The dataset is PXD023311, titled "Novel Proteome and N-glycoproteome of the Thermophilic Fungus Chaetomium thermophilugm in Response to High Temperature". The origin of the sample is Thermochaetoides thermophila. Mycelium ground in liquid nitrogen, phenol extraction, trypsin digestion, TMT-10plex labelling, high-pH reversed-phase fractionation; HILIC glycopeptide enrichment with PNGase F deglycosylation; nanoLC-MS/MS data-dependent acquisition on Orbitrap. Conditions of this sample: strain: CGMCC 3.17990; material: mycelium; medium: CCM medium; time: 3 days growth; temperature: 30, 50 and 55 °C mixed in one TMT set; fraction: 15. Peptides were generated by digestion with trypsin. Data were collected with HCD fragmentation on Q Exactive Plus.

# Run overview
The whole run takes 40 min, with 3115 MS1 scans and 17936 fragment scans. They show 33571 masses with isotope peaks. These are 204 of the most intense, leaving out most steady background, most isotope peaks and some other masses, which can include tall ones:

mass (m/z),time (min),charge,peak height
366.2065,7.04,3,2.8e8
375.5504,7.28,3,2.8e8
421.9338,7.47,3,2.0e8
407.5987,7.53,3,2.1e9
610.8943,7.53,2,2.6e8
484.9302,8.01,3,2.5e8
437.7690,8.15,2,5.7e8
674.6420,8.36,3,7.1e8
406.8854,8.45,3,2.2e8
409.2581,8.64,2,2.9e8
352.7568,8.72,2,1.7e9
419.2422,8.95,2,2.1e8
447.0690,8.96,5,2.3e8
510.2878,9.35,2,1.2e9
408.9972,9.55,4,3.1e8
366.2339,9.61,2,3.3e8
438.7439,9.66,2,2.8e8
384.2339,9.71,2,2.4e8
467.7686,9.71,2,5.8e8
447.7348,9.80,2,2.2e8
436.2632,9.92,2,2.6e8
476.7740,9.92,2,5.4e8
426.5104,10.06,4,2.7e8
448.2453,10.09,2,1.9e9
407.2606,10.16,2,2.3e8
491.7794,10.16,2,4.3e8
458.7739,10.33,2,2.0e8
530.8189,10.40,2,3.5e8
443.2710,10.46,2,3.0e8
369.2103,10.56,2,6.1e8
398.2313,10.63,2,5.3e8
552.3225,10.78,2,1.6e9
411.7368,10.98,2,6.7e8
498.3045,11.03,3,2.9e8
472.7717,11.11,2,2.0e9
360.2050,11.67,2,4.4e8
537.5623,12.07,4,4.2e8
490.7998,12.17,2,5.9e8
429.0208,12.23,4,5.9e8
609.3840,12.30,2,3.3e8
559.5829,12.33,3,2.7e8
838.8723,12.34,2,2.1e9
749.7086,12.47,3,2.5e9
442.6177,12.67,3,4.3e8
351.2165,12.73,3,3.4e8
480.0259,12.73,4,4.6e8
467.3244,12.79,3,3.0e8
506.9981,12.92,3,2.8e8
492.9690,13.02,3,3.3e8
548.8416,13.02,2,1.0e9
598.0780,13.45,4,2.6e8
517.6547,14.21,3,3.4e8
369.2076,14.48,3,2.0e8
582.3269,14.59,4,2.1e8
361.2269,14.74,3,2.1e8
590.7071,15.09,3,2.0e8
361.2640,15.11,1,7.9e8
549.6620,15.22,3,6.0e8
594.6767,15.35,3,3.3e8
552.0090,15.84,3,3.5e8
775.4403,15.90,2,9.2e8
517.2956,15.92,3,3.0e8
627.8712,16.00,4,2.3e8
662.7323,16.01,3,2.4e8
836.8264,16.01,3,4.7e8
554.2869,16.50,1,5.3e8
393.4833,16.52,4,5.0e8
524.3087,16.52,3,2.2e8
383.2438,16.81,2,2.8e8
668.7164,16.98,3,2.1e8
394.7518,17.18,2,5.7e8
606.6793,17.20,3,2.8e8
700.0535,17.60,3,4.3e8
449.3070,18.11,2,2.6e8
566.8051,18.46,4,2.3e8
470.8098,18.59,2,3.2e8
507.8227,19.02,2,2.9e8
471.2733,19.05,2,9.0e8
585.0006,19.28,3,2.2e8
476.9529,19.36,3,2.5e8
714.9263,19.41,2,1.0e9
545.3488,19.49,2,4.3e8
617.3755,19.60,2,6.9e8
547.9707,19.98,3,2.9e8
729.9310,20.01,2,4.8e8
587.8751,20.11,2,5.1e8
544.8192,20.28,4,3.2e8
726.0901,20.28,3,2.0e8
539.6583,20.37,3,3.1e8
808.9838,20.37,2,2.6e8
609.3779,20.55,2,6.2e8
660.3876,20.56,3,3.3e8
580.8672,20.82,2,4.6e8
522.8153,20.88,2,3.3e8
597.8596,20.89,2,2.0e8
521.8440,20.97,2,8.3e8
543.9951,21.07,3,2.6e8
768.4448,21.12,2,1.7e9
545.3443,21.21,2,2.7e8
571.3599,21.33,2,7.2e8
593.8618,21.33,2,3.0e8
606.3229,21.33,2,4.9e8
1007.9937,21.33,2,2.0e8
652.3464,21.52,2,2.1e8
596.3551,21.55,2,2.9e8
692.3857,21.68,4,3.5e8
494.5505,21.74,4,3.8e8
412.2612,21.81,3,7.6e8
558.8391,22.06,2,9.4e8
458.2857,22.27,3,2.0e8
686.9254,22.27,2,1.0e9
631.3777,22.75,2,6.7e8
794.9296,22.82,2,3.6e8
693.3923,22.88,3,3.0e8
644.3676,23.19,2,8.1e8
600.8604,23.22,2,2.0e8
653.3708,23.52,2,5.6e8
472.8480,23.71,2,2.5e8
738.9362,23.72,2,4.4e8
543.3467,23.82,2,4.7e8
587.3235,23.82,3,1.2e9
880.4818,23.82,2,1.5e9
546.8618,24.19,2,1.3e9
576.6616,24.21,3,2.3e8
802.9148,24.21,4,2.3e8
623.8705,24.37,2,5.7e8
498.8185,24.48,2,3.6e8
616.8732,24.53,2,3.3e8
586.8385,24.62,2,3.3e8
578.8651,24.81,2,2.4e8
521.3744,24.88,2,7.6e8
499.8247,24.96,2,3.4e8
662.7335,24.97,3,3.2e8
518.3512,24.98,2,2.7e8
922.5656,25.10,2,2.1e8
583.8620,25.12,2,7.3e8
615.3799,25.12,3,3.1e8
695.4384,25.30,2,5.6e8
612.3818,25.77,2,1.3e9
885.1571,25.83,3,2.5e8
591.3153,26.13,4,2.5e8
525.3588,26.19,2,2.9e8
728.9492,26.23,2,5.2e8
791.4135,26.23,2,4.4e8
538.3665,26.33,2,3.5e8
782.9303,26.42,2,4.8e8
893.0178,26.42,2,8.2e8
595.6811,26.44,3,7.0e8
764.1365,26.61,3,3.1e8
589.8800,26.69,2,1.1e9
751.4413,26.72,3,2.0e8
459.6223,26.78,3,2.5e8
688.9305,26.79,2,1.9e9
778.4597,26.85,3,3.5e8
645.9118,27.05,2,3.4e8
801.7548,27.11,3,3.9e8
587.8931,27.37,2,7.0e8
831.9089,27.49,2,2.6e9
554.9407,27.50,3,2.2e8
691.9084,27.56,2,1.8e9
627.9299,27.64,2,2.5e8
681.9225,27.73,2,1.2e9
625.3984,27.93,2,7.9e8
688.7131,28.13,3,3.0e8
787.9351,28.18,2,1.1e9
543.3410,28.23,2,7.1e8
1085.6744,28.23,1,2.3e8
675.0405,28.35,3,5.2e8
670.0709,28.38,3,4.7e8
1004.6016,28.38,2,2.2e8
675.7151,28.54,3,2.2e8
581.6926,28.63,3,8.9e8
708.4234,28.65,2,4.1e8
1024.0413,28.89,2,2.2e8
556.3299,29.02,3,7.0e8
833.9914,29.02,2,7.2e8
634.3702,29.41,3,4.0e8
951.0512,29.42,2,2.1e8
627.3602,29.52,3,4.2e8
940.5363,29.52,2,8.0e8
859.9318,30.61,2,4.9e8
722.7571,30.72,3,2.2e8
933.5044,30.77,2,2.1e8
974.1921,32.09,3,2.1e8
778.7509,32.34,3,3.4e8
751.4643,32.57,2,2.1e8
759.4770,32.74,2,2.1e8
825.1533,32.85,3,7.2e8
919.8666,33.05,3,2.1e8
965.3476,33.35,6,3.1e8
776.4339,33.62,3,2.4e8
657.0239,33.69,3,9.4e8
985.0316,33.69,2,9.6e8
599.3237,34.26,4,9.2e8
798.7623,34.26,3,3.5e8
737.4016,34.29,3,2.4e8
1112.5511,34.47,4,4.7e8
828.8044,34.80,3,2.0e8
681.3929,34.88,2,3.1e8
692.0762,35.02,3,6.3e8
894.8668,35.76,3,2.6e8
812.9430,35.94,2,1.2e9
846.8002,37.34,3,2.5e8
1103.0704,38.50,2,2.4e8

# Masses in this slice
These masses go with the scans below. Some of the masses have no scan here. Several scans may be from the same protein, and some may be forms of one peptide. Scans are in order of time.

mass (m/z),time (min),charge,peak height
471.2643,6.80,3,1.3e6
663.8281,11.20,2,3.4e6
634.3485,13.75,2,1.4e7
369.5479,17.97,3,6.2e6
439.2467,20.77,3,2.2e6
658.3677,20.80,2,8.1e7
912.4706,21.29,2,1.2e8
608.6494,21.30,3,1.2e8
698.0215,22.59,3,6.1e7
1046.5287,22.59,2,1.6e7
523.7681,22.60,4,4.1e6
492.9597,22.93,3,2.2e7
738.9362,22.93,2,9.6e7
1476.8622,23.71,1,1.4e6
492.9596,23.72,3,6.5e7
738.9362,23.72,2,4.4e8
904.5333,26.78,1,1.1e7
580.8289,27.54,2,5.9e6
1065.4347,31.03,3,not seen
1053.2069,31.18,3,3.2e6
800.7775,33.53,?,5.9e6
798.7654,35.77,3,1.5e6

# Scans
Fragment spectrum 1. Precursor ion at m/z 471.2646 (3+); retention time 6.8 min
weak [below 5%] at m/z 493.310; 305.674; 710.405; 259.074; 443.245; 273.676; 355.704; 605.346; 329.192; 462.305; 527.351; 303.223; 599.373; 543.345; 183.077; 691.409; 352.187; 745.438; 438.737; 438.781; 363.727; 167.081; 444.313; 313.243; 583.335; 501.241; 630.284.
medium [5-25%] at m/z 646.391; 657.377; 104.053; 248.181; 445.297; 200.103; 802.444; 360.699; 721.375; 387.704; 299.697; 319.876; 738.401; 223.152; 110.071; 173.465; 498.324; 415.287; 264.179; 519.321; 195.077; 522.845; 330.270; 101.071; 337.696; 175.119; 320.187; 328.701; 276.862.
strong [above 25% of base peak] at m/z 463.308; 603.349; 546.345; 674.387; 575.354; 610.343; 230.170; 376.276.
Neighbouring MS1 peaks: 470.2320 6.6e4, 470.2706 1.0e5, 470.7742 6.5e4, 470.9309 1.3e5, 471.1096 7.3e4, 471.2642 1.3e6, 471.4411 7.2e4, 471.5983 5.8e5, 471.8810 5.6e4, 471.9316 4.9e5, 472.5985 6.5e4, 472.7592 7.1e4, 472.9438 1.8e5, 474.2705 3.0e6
Peak labels: 376.276 (y1); 463.308 (y2); 610.343 (y3); 305.674 (y3++); 738.401 (y4); 415.287 (b2); 603.349 (b4); 674.387 (b5); 337.696 (b5++); 802.444 (b6); 445.297 (y2-H2O); 223.152 (y2-H2O++); 546.345 (y3-CH4SO); 273.676 (y3-CH4SO++); 721.375 (y4-NH3); 360.699 (y4-H2O++); 745.438 (y5-CH4SO); 330.270 (a1); 444.313 (a3); 575.354 (a4); 646.391 (a5); 200.103 (int AQ); 101.071 (Imm-Q); 104.053 (Imm-M); 230.170 (tag ion)
Suggested sequence: K(tmt)GGMAQM(ox)SK(tmt) [0.75] / (tmt)-KGGMAQM(ox)SK(tmt) [0.05]
Positional isomers that this scan does not fully resolve.
From: Glucanase (CTHT_0031000, G0S477, Chaetomium thermophilum), if the peptide is right

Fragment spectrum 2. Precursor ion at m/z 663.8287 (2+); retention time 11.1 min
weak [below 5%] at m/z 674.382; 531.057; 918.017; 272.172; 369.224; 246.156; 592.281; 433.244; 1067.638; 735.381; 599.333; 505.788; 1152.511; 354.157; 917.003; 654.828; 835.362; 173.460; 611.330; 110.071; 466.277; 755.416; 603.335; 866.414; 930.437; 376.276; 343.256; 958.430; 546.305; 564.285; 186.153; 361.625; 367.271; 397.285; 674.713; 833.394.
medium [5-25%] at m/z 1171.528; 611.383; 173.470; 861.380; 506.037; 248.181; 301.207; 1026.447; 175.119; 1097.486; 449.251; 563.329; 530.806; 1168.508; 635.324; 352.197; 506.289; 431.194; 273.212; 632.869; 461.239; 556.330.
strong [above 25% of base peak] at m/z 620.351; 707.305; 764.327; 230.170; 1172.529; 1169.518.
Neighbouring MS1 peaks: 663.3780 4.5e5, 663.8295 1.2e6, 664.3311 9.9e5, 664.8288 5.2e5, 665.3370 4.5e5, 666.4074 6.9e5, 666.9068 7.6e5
Peak labels: 175.119 (y1); 272.172 (y2); 369.224 (y3); 466.277 (y4); 563.329 (y5); 620.351 (y6); 735.381 (y7); 866.414 (y8); 1026.447 (y9); 301.207 (b1); 461.239 (b2); 592.281 (b3); 707.305 (b4); 764.327 (b5); 861.380 (b6); 958.430 (b7); 352.197 (y3-NH3); 449.251 (y4-NH3); 546.305 (y5-NH3); 273.212 (a1); 433.244 (a2); 564.285 (a3); 930.437 (a7); 654.828 (parent-H2O++); 230.170 (tag ion)
Suggested sequence: (tmt)-AC(cam)MDGPPPPR [0.99]
From: Small ribosomal subunit protein mS37 (CTHT_0019770, G0S359, Chaetomium thermophilum)

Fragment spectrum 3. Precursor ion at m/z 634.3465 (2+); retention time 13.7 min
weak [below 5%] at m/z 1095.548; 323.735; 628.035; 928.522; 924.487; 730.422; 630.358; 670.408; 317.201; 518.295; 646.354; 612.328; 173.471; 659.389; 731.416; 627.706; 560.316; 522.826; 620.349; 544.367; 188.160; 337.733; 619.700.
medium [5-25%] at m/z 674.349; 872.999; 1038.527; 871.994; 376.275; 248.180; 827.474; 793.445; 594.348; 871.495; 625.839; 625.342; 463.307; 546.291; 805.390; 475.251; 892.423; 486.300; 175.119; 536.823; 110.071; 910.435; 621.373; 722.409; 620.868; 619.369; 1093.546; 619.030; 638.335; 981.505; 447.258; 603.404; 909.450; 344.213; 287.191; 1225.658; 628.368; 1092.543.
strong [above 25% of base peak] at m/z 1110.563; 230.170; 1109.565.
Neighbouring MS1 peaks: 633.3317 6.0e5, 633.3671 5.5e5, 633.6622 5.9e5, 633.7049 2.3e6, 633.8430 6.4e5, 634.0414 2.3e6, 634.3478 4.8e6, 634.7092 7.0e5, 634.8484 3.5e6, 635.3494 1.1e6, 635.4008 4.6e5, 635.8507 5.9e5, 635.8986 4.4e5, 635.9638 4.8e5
Peak labels: 376.275 (y1); 463.307 (y2); 594.348 (y3); 722.409 (y4); 793.445 (y5); 924.487 (y6); 981.505 (y7); 287.191 (b1); 344.213 (b2); 475.251 (b3); 546.291 (b4); 674.349 (b5); 805.390 (b6); 892.423 (b7); 447.258 (a3); 518.295 (a4); 646.354 (a5); 625.342 (parent-H2O++); 625.839 (parent-NH3++); 230.170 (tag ion)
Suggested sequence: (tmt)-GGMAQMSK(tmt) [0.99]
From: Glucanase (CTHT_0031000, G0S477, Chaetomium thermophilum)

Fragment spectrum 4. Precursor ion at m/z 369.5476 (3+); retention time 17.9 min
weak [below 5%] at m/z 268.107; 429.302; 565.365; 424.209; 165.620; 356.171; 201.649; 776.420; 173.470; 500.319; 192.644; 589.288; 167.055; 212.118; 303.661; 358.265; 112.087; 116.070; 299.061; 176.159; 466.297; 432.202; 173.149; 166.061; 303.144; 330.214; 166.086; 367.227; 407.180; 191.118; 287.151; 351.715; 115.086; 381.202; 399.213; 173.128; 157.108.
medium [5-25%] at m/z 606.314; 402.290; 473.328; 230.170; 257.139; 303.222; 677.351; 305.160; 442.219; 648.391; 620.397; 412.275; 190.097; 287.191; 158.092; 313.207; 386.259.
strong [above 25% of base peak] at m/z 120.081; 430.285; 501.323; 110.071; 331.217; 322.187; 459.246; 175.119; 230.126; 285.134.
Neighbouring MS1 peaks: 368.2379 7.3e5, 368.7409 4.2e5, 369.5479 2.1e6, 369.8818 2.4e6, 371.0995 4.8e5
Peak labels: 175.119 (y1); 322.187 (y2); 459.246 (y3); 230.126 (y3++); 606.314 (y4); 303.661 (y4++); 677.351 (y5); 776.420 (y6); 331.217 (b1); 430.285 (b2); 501.323 (b3); 648.391 (b4); 157.108 (y1-H2O); 158.092 (y1-NH3); 305.160 (y2-NH3); 442.219 (y3-NH3); 589.288 (y4-NH3); 412.275 (b2-H2O); 303.222 (a1); 402.290 (a2); 473.328 (a3); 620.397 (a4); 257.139 (int FH-CO); 285.134 (int FH); 356.171 (int AFH); 432.202 (int FHF); 110.071 (Imm-H); 112.087 (Imm-R-NH3); 120.081 (Imm-F); 230.170 (tag ion)
Suggested sequence: (tmt)-TVAFHFR [0.99]
From: Mitochondrial carrier protein rim2-like protein (CTHT_0011570, G0S0X4, Chaetomium thermophilum)

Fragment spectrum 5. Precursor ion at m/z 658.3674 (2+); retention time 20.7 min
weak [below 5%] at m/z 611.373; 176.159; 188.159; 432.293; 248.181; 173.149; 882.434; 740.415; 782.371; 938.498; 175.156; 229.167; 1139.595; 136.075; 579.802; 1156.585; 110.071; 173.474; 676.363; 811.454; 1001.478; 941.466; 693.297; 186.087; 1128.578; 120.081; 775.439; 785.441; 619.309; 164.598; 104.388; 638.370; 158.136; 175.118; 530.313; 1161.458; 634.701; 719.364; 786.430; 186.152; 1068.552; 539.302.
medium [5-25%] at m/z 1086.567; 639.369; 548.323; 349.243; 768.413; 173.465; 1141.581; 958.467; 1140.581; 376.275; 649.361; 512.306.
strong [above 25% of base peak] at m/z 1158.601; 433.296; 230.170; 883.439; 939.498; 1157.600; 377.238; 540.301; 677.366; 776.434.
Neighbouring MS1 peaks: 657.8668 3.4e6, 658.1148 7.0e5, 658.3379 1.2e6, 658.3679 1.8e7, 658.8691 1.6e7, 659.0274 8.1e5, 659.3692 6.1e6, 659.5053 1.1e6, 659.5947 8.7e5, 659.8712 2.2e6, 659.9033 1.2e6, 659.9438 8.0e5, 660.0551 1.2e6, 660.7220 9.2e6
Peak labels: 376.275 (y1); 433.296 (y2); 548.323 (y3); 677.366 (y4); 776.434 (y5); 939.498 (y6); 377.238 (b1); 540.301 (b2); 639.369 (b3); 768.413 (b4); 883.439 (b5); 530.313 (y3-H2O); 349.243 (a1); 512.306 (a2); 611.373 (a3); 740.415 (a4); 649.361 (parent-H2O++); 120.081 (Imm-F); 136.075 (Imm-Y); 230.170 (tag ion)
Suggested sequence: (tmt)-FYVQ(deam)DGK(tmt) [0.99]
From: Glucanase (CTHT_0031000, G0S477, Chaetomium thermophilum)

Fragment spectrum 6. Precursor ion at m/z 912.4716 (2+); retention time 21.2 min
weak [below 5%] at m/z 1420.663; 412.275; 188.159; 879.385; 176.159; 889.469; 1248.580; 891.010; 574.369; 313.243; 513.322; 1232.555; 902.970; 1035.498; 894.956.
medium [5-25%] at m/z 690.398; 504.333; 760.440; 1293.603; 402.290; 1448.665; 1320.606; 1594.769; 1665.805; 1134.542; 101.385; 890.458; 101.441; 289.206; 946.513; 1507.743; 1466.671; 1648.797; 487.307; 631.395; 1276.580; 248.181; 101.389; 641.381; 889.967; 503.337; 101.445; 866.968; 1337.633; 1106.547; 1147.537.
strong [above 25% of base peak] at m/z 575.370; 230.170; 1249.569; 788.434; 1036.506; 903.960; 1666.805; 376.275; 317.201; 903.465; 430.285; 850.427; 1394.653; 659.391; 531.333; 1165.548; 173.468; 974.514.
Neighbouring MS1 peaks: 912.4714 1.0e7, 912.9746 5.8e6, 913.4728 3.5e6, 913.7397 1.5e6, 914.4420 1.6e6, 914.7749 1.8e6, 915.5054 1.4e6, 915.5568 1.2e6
Peak labels: 376.275 (y1); 504.333 (y2); 575.370 (y3); 690.398 (y4); 850.427 (y5); 1036.506 (y6); 1165.548 (y7); 1293.603 (y8); 1394.653 (y9); 1507.743 (y10); 317.201 (b1); 430.285 (b2); 531.333 (b3); 659.391 (b4); 788.434 (b5); 974.514 (b6); 1134.542 (b7); 1249.569 (b8); 1320.606 (b9); 1448.665 (b10); 487.307 (y2-NH3); 1147.537 (y7-H2O); 1276.580 (y8-NH3); 412.275 (b2-H2O); 513.322 (b3-H2O); 641.381 (b4-H2O); 289.206 (a1); 402.290 (a2); 503.337 (a3); 631.395 (a4); 760.440 (a5); 946.513 (a6); 1106.547 (a7); 1420.663 (a10); 903.465 (parent-H2O++); 903.960 (parent-NH3++); 230.170 (tag ion)
Suggested sequence: (tmt)-SITQEWC(cam)DAQK(tmt) [0.99]
From: Glucanase (CTHT_0031000, G0S477, Chaetomium thermophilum)

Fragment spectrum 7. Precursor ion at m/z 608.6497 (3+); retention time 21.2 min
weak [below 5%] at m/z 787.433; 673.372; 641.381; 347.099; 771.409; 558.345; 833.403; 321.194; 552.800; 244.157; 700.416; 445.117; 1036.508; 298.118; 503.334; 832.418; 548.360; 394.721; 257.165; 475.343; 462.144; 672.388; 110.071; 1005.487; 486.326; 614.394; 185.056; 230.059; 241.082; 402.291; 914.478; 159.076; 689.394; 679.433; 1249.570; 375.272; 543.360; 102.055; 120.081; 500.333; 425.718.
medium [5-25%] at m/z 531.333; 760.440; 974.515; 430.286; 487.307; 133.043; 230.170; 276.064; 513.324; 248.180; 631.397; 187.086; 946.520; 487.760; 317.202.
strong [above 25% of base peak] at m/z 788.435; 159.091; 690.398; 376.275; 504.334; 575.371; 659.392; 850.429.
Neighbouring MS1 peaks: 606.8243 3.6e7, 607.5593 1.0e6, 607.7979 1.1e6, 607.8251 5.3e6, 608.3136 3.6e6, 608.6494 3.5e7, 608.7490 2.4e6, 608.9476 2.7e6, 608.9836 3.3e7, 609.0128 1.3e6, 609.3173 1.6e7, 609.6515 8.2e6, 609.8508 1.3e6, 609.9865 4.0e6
Same neutral mass as scan 6, in a different charge state and at about the same time. Shared peaks include that scan's b6, b8, y1, y2, y3, y4, y5 and y6.
Peak labels: 376.275 (y1); 504.334 (y2); 575.371 (y3); 690.398 (y4); 850.429 (y5); 425.718 (y5++); 1036.508 (y6); 317.202 (b1); 430.286 (b2); 531.333 (b3); 659.392 (b4); 788.435 (b5); 974.515 (b6); 1249.570 (b8); 486.326 (y2-H2O); 487.307 (y2-NH3); 244.157 (y2-NH3++); 558.345 (y3-NH3); 672.388 (y4-H2O); 673.372 (y4-NH3); 832.418 (y5-H2O); 833.403 (y5-NH3); 513.324 (b3-H2O); 641.381 (b4-H2O); 771.409 (b5-NH3); 402.291 (a2); 503.334 (a3); 631.397 (a4); 760.440 (a5); 946.520 (a6); 276.064 (int C(cam)D); 347.099 (int C(cam)DA); 462.144 (int WC(cam)D); 102.055 (Imm-E); 133.043 (Imm-C(cam)); 159.091 (Imm-W); 230.170 (tag ion)
Suggested sequence: (tmt)-SITQEWC(cam)DAQK(tmt) [0.99]
From: Glucanase (CTHT_0031000, G0S477, Chaetomium thermophilum)

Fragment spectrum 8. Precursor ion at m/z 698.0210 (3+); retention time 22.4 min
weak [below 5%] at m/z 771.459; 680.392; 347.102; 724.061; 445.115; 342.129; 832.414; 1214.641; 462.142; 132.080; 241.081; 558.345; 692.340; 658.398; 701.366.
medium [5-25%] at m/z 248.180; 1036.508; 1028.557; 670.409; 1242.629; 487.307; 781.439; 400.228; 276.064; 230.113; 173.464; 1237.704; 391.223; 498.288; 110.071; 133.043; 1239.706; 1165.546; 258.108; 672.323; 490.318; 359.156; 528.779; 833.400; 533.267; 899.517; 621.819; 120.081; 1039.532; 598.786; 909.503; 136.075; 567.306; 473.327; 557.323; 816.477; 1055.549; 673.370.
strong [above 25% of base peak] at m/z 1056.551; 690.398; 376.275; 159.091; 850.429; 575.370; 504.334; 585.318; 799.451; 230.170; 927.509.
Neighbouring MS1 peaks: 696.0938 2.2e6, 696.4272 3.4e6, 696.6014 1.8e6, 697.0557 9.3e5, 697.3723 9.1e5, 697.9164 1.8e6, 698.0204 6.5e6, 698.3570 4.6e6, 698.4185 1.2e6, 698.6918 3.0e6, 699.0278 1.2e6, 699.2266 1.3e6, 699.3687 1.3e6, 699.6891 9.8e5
Against scan 6, the neutral mass is about 268.11 Da heavier. The peaks in common include that scan's y1, y2, y3, y4, y5, y6 and y7. Shifted by that mass: scan 6's b1 to 585.318 (b4 here), b3 to 799.451 (b6 here), b4 to 927.509 (b7 here), b5 to 1056.551 (b8 here), b6 to 1242.629 (b9 here).
Peak labels: 376.275 (y1); 504.334 (y2); 575.370 (y3); 690.398 (y4); 850.429 (y5); 1036.508 (y6); 1165.546 (y7); 498.288 (b3); 585.318 (b4); 799.451 (b6); 927.509 (b7); 1056.551 (b8); 1242.629 (b9); 487.307 (y2-NH3); 558.345 (y3-NH3); 673.370 (y4-NH3); 832.414 (y5-H2O); 833.400 (y5-NH3); 567.306 (b4-H2O); 680.392 (b5-H2O); 781.439 (b6-H2O); 909.503 (b7-H2O); 1039.532 (b8-NH3); 557.323 (a4); 771.459 (a6); 899.517 (a7); 1028.557 (a8); 1214.641 (a9); 692.340 (parent-NH3+++); 230.113 (int TQ); 258.108 (int QE); 276.064 (int C(cam)D); 347.102 (int C(cam)DA); 359.156 (int TQE); 462.142 (int WC(cam)D); 133.043 (Imm-C(cam)); 159.091 (Imm-W); 230.170 (tag ion)
Suggested sequence: (tmt)-PGNSITQEWC(cam)DAQK(tmt) [0.99]
From: Glucanase (CTHT_0031000, G0S477, Chaetomium thermophilum)

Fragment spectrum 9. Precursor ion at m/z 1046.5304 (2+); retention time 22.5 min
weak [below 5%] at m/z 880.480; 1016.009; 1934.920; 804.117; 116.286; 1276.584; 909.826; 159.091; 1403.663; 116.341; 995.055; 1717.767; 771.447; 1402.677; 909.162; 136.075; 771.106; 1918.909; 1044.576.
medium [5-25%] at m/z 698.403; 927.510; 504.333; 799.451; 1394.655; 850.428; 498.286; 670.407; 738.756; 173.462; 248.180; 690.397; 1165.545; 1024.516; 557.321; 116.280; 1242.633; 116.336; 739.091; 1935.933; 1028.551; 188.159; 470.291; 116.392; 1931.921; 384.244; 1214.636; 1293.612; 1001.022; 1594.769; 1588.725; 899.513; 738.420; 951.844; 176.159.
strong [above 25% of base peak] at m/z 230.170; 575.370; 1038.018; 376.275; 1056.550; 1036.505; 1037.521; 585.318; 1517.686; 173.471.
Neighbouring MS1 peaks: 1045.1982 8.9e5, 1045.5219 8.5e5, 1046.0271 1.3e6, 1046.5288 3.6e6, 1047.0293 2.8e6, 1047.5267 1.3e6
The same neutral mass as scan 8, in a different charge state and at about the same time. Shared peaks include scan 8's b9, y1, y2, y3, y4, y5, y6 and y7.
Peak labels: 376.275 (y1); 504.333 (y2); 575.370 (y3); 690.397 (y4); 850.428 (y5); 1036.505 (y6); 1165.545 (y7); 1293.612 (y8); 1394.655 (y9); 1594.769 (y11); 384.244 (b2); 498.286 (b3); 585.318 (b4); 698.403 (b5); 799.451 (b6); 927.510 (b7); 1056.550 (b8); 1242.633 (b9); 1517.686 (b11); 1588.725 (b12); 1276.584 (y8-NH3); 470.291 (a3); 557.321 (a4); 670.407 (a5); 899.513 (a7); 1028.551 (a8); 1214.636 (a9); 1037.521 (parent-H2O++); 1038.018 (parent-NH3++); 159.091 (Imm-W); 230.170 (tag ion)
Suggested sequence: (tmt)-PGNSITQEWC(cam)DAQK(tmt) [0.99]
From: Glucanase (CTHT_0031000, G0S477, Chaetomium thermophilum)

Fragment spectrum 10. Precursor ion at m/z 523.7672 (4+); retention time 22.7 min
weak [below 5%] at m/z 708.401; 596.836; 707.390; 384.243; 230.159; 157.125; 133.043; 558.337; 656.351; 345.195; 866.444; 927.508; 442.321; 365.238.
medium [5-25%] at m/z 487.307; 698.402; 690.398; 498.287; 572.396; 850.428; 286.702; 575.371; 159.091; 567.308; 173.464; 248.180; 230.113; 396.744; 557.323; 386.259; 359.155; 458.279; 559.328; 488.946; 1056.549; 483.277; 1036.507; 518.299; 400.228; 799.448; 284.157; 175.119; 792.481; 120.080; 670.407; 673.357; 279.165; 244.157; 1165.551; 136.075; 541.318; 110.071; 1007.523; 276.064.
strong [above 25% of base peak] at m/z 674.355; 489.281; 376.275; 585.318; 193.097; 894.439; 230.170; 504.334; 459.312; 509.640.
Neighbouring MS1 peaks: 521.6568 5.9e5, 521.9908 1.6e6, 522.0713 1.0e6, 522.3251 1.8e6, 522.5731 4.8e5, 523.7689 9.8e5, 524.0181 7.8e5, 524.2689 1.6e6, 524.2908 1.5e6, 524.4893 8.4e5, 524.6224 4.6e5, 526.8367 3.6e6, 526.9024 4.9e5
The same neutral mass as scan 8, in a different charge state and at about the same time. Recurring here: that scan's b8, y1, y2, y3, y4, y5, y6 and y7.
Peak labels: 376.275 (y1); 504.334 (y2); 575.371 (y3); 690.398 (y4); 850.428 (y5); 1036.507 (y6); 1165.551 (y7); 384.243 (b2); 498.287 (b3); 585.318 (b4); 698.402 (b5); 799.448 (b6); 927.508 (b7); 1056.549 (b8); 487.307 (y2-NH3); 244.157 (y2-NH3++); 567.308 (b4-H2O); 557.323 (a4); 670.407 (a5); 359.155 (int TQE); 133.043 (Imm-C(cam)); 159.091 (Imm-W); 230.170 (tag ion)
Suggested sequence: (tmt)-PGNSITQEWC(cam)DAQK(tmt) [0.99]
From: Glucanase (CTHT_0031000, G0S477, Chaetomium thermophilum)

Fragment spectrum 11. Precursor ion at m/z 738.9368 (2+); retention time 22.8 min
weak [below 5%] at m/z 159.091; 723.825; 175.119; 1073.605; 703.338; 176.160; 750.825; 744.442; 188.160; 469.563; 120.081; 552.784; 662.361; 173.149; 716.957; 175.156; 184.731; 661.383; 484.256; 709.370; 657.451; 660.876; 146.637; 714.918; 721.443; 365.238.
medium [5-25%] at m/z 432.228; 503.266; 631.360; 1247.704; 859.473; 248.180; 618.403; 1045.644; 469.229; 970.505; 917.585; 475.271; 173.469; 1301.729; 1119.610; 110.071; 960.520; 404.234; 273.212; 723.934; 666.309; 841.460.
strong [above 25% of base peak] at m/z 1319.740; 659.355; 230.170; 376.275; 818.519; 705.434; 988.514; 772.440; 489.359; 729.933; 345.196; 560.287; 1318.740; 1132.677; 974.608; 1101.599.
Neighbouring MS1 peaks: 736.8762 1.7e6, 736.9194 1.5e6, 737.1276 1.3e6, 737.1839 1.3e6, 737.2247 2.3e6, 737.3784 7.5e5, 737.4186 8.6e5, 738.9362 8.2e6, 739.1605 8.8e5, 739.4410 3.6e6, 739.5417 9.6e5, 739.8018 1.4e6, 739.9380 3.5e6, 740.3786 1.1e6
Peak labels: 376.275 (y1); 489.359 (y2); 618.403 (y3); 705.434 (y4); 818.519 (y5); 917.585 (y6); 974.608 (y7); 1045.644 (y8); 1132.677 (y9); 345.196 (b1); 432.228 (b2); 503.266 (b3); 560.287 (b4); 659.355 (b5); 772.440 (b6); 859.473 (b7); 988.514 (b8); 1101.599 (b9); 841.460 (b7-H2O); 970.505 (b8-H2O); 404.234 (a2); 475.271 (a3); 631.360 (a5); 744.442 (a6); 960.520 (a8); 1073.605 (a9); 729.933 (parent-H2O++); 230.170 (tag ion)
Suggested sequence: (tmt)-N(deam)SAGVLSEIK(tmt) [0.99]
From: Glucanase (CTHT_0031000, G0S477, Chaetomium thermophilum)

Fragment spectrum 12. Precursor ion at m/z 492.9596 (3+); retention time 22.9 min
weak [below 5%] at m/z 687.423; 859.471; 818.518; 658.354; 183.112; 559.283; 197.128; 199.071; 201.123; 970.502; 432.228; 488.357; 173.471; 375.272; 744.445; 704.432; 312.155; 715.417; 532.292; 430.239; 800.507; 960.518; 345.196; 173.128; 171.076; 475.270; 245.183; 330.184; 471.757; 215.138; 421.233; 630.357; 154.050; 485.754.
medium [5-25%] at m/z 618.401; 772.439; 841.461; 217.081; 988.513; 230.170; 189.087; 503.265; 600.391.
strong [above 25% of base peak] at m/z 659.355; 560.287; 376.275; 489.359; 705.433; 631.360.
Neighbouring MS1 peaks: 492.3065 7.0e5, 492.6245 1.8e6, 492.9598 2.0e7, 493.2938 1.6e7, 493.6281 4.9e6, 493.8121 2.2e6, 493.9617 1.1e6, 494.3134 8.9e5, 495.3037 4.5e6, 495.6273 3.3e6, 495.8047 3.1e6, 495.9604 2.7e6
Same neutral mass as scan 11, in a different charge state and at about the same time. Recurring here: scan 11's b6, b7, b8, y1, y2, y3, y4 and y5.
Peak labels: 376.275 (y1); 489.359 (y2); 245.183 (y2++); 618.401 (y3); 705.433 (y4); 818.518 (y5); 345.196 (b1); 432.228 (b2); 503.265 (b3); 560.287 (b4); 659.355 (b5); 772.439 (b6); 859.471 (b7); 988.513 (b8); 600.391 (y3-H2O); 687.423 (y4-H2O); 800.507 (y5-H2O); 841.461 (b7-H2O); 970.502 (b8-H2O); 475.270 (a3); 532.292 (a4); 631.360 (a5); 744.445 (a6); 960.518 (a8); 173.128 (int LS-CO); 183.112 (int LS-H2O); 189.087 (int SE-CO); 199.071 (int SE-H2O); 201.123 (int LS); 217.081 (int SE); 230.170 (tag ion)
Suggested sequence: (tmt)-N(deam)SAGVLSEIK(tmt) [0.99]
From: Glucanase (CTHT_0031000, G0S477, Chaetomium thermophilum)

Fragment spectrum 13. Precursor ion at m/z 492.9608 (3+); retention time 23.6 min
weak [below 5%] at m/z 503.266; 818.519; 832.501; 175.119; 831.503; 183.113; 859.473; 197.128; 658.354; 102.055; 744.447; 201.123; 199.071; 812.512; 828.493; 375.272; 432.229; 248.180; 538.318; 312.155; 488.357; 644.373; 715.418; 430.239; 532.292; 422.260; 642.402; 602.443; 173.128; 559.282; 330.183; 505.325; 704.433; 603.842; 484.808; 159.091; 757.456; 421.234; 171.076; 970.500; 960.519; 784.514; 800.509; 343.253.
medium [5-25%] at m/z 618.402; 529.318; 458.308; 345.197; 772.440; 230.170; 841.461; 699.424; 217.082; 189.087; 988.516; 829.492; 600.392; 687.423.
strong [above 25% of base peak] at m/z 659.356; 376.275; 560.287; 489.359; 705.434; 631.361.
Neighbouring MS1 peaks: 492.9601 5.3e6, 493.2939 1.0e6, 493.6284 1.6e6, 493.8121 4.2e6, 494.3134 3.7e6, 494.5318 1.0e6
The same neutral mass as scan 11, at another charge. Recurring here: that scan's b6, b7, b8, y1, y2, y3, y4 and y5.
Peak labels: 376.275 (y1); 489.359 (y2); 618.402 (y3); 705.434 (y4); 818.519 (y5); 345.197 (b1); 432.229 (b2); 503.266 (b3); 560.287 (b4); 659.356 (b5); 772.440 (b6); 859.473 (b7); 988.516 (b8); 600.392 (y3-H2O); 687.423 (y4-H2O); 800.509 (y5-H2O); 841.461 (b7-H2O); 970.500 (b8-H2O); 532.292 (a4); 631.361 (a5); 744.447 (a6); 960.519 (a8); 173.128 (int LS-CO); 183.113 (int LS-H2O); 189.087 (int SE-CO); 199.071 (int SE-H2O); 201.123 (int LS); 217.082 (int SE); 102.055 (Imm-E); 230.170 (tag ion)
Suggested sequence: (tmt)-N(deam)SAGVLSEIK(tmt) [0.99]
From: Glucanase (CTHT_0031000, G0S477, Chaetomium thermophilum)

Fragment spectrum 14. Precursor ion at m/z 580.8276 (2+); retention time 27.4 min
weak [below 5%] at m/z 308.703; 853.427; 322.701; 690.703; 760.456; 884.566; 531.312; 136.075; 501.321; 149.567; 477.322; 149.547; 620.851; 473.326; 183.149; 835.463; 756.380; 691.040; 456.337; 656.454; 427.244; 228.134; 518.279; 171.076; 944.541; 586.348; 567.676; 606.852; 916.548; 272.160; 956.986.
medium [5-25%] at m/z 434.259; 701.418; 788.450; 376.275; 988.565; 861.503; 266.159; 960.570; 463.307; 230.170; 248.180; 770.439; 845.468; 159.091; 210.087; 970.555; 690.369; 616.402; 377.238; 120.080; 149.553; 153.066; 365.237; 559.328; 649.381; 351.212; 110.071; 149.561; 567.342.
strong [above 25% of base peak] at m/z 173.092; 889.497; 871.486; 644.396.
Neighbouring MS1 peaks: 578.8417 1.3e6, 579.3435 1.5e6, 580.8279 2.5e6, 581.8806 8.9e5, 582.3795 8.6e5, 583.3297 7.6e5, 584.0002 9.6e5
Peak labels: 173.092 (y2); 272.160 (y3); 377.238 (b1); 434.259 (b2); 531.312 (b3); 644.396 (b4); 701.418 (b5); 788.450 (b6); 889.497 (b7); 988.565 (b8); 770.439 (b6-H2O); 871.486 (b7-H2O); 970.555 (b8-H2O); 616.402 (a4); 760.456 (a6); 861.503 (a7); 960.570 (a8); 120.080 (Imm-F); 230.170 (tag ion)
Suggested sequence: (tmt)-FGPIGSTVPG [0.99]
From: Glucanase (CTHT_0031000, G0S477, Chaetomium thermophilum)

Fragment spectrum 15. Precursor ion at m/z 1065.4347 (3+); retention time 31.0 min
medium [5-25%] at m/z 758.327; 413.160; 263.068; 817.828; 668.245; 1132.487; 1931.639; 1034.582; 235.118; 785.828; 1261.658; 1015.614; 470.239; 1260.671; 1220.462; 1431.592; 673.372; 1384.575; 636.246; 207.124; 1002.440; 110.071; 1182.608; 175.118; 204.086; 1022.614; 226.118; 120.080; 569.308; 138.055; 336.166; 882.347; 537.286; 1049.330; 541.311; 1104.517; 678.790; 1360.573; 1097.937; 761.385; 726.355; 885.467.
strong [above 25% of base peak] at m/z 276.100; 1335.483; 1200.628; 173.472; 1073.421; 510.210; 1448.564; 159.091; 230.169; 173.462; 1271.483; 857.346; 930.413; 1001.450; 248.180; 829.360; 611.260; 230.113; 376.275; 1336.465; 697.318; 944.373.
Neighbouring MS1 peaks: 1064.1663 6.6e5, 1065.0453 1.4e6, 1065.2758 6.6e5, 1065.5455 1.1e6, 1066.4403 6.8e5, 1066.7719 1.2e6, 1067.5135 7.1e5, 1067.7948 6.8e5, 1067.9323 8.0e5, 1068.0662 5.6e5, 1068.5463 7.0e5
Peak labels: 276.100 (y2); 413.160 (y3); 510.210 (y4); 611.260 (y5); 758.327 (y6); 829.360 (y7); 930.413 (y8); 1001.450 (y9); 1132.487 (y10); 1360.573 (y12); 537.286 (b3); 697.318 (b4); 857.346 (b5); 944.373 (b6); 1073.421 (b7); 1220.462 (b8); 1335.483 (b9); 1448.564 (b10); 1271.483 (b9-CH4SO); 1384.575 (b10-CH4SO); 207.124 (int PH-CO); 235.118 (int PH); 263.068 (int M(ox)D); 336.166 (int TPH); 110.071 (Imm-H); 120.080 (Imm-F); 159.091 (Imm-W); 230.169 (tag ion)
Suggested sequence: (tmt)-YGSC(cam)C(cam)SEM(ox)DIWEANNMATAFTPHPC(cam) [0.99]
From: Glucanase (CTHT_0031000, G0S477, Chaetomium thermophilum)

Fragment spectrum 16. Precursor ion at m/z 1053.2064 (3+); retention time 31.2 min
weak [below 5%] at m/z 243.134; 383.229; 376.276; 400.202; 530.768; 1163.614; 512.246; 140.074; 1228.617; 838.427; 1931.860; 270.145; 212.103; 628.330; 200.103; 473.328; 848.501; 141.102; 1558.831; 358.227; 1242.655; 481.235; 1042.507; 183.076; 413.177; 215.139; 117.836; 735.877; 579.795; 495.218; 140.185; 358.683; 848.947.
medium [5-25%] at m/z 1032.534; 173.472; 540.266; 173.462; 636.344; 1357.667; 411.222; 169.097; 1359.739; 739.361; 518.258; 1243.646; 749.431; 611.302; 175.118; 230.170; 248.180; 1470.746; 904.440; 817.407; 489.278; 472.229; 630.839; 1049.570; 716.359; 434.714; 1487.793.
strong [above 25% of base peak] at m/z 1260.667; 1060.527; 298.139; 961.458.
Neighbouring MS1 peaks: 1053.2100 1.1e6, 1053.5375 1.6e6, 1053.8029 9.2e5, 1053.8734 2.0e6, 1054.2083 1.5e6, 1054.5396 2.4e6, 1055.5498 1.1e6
Peak labels: 175.118 (y1); 489.278 (y4); 636.344 (y5); 749.431 (y6); 848.501 (y7); 1049.570 (y9); 1163.614 (y10); 1260.667 (y11); 630.839 (y11++); 1359.739 (y12); 1487.793 (y13); 1558.831 (y14); 358.227 (b2); 518.258 (b3); 716.359 (b5); 817.407 (b6); 904.440 (b7); 961.458 (b8); 1060.527 (b9); 1228.617 (b11); 1357.667 (b12); 1470.746 (b13); 1032.534 (y9-NH3); 1242.655 (y11-H2O); 1243.646 (y11-NH3); 1042.507 (b9-H2O); 141.102 (int PA-CO); 169.097 (int PA); 200.103 (int AQ); 212.103 (int PN); 215.139 (int EI-CO); 243.134 (int EI); 298.139 (int PAE); 411.222 (int PAEI); 413.177 (int PNSN); 512.246 (int PNSNV); 540.266 (int PAEIE); 611.302 (int PAEIEA); 230.170 (tag ion)
Suggested sequence: (tmt)-GAC(cam)PTTSGVPAEIEAQVPNSNVIFSNIR [0.99]
From: Glucanase (CTHT_0031000, G0S477, Chaetomium thermophilum)

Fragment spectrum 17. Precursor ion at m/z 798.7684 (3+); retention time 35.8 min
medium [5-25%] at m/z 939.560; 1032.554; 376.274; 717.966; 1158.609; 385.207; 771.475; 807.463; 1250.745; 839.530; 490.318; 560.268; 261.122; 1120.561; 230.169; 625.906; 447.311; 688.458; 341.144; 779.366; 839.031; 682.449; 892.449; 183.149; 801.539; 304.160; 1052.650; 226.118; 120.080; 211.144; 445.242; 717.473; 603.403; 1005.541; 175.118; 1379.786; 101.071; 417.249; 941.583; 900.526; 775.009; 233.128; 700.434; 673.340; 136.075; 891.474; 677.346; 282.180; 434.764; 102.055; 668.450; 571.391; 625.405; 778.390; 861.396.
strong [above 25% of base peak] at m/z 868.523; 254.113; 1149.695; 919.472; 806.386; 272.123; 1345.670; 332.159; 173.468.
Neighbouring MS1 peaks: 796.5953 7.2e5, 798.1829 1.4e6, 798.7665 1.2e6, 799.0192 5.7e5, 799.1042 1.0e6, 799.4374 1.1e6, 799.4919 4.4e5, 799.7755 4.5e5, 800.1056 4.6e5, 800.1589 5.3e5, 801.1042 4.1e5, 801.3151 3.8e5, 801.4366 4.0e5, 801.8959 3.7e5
Peak labels: 175.118 (y1); 571.391 (y5); 700.434 (y6); 771.475 (y7); 868.523 (y8); 434.764 (y8++); 939.560 (y9); 1052.650 (y10); 1149.695 (y11); 1250.745 (y12); 1379.786 (y13); 1005.541 (y19++); 272.123 (b2); 385.207 (b3); 254.113 (b2-H2O); 282.180 (int PLA); 332.159 (int PYA); 445.242 (int LPYA); 560.268 (int PYAID); 101.071 (Imm-Q); 102.055 (Imm-E); 136.075 (Imm-Y)
Suggested sequence: (ac)-TQLPYAIDAETPLAPAELAVLR [0.99]
From: Mitochondrial fission 1 protein (CTHT_0030000, G0S8I4, Chaetomium thermophilum)

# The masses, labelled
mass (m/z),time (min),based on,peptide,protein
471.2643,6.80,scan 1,K(tmt)GGMAQM(ox)SK(tmt) (uncertain),"Glucanase (G0S477), if the peptide is right"
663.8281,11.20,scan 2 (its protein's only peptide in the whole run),(tmt)-AC(cam)MDGPPPPR,Small ribosomal subunit protein mS37 (G0S359) (rests on one peptide)
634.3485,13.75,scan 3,(tmt)-GGMAQMSK(tmt),Glucanase (G0S477)
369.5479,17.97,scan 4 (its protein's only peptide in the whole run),(tmt)-TVAFHFR,Mitochondrial carrier protein rim2-like protein (G0S0X4) (rests on one peptide)
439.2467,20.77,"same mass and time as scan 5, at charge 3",(tmt)-FYVQ(deam)DGK(tmt),Glucanase (G0S477)
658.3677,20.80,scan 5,(tmt)-FYVQ(deam)DGK(tmt),Glucanase (G0S477)
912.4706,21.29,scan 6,(tmt)-SITQEWC(cam)DAQK(tmt),Glucanase (G0S477)
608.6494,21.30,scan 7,(tmt)-SITQEWC(cam)DAQK(tmt),Glucanase (G0S477)
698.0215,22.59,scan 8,(tmt)-PGNSITQEWC(cam)DAQK(tmt),Glucanase (G0S477)
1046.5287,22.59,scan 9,(tmt)-PGNSITQEWC(cam)DAQK(tmt),Glucanase (G0S477)
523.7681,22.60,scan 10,(tmt)-PGNSITQEWC(cam)DAQK(tmt),Glucanase (G0S477)
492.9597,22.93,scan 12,(tmt)-N(deam)SAGVLSEIK(tmt),Glucanase (G0S477)
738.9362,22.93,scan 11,(tmt)-N(deam)SAGVLSEIK(tmt),Glucanase (G0S477)
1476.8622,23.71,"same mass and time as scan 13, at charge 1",(tmt)-N(deam)SAGVLSEIK(tmt),Glucanase (G0S477)
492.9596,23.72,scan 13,(tmt)-N(deam)SAGVLSEIK(tmt),Glucanase (G0S477)
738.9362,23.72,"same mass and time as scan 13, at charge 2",(tmt)-N(deam)SAGVLSEIK(tmt),Glucanase (G0S477)
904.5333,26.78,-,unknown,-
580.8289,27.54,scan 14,(tmt)-FGPIGSTVPG,Glucanase (G0S477)
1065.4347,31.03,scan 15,(tmt)-YGSC(cam)C(cam)SEM(ox)DIWEANNMATAFTPHPC(cam),Glucanase (G0S477)
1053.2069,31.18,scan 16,(tmt)-GAC(cam)PTTSGVPAEIEAQVPNSNVIFSNIR,Glucanase (G0S477)
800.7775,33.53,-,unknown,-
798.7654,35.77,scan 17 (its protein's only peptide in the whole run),(ac)-TQLPYAIDAETPLAPAELAVLR,Mitochondrial fission 1 protein (G0S8I4) (rests on one peptide)

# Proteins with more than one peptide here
- Scans 3, 5, 6, 7, 8, 9, 10, 11, 12, 13, 14, 15 and 16: 8 peptides of Glucanase (CTHT_0031000, G0S477, Chaetomium thermophilum). These scans cover residues 225-249, 314-323, 325-331, 344-357, 370-377 and 417-454 of its 530 residues. Scan 1 may belong here too.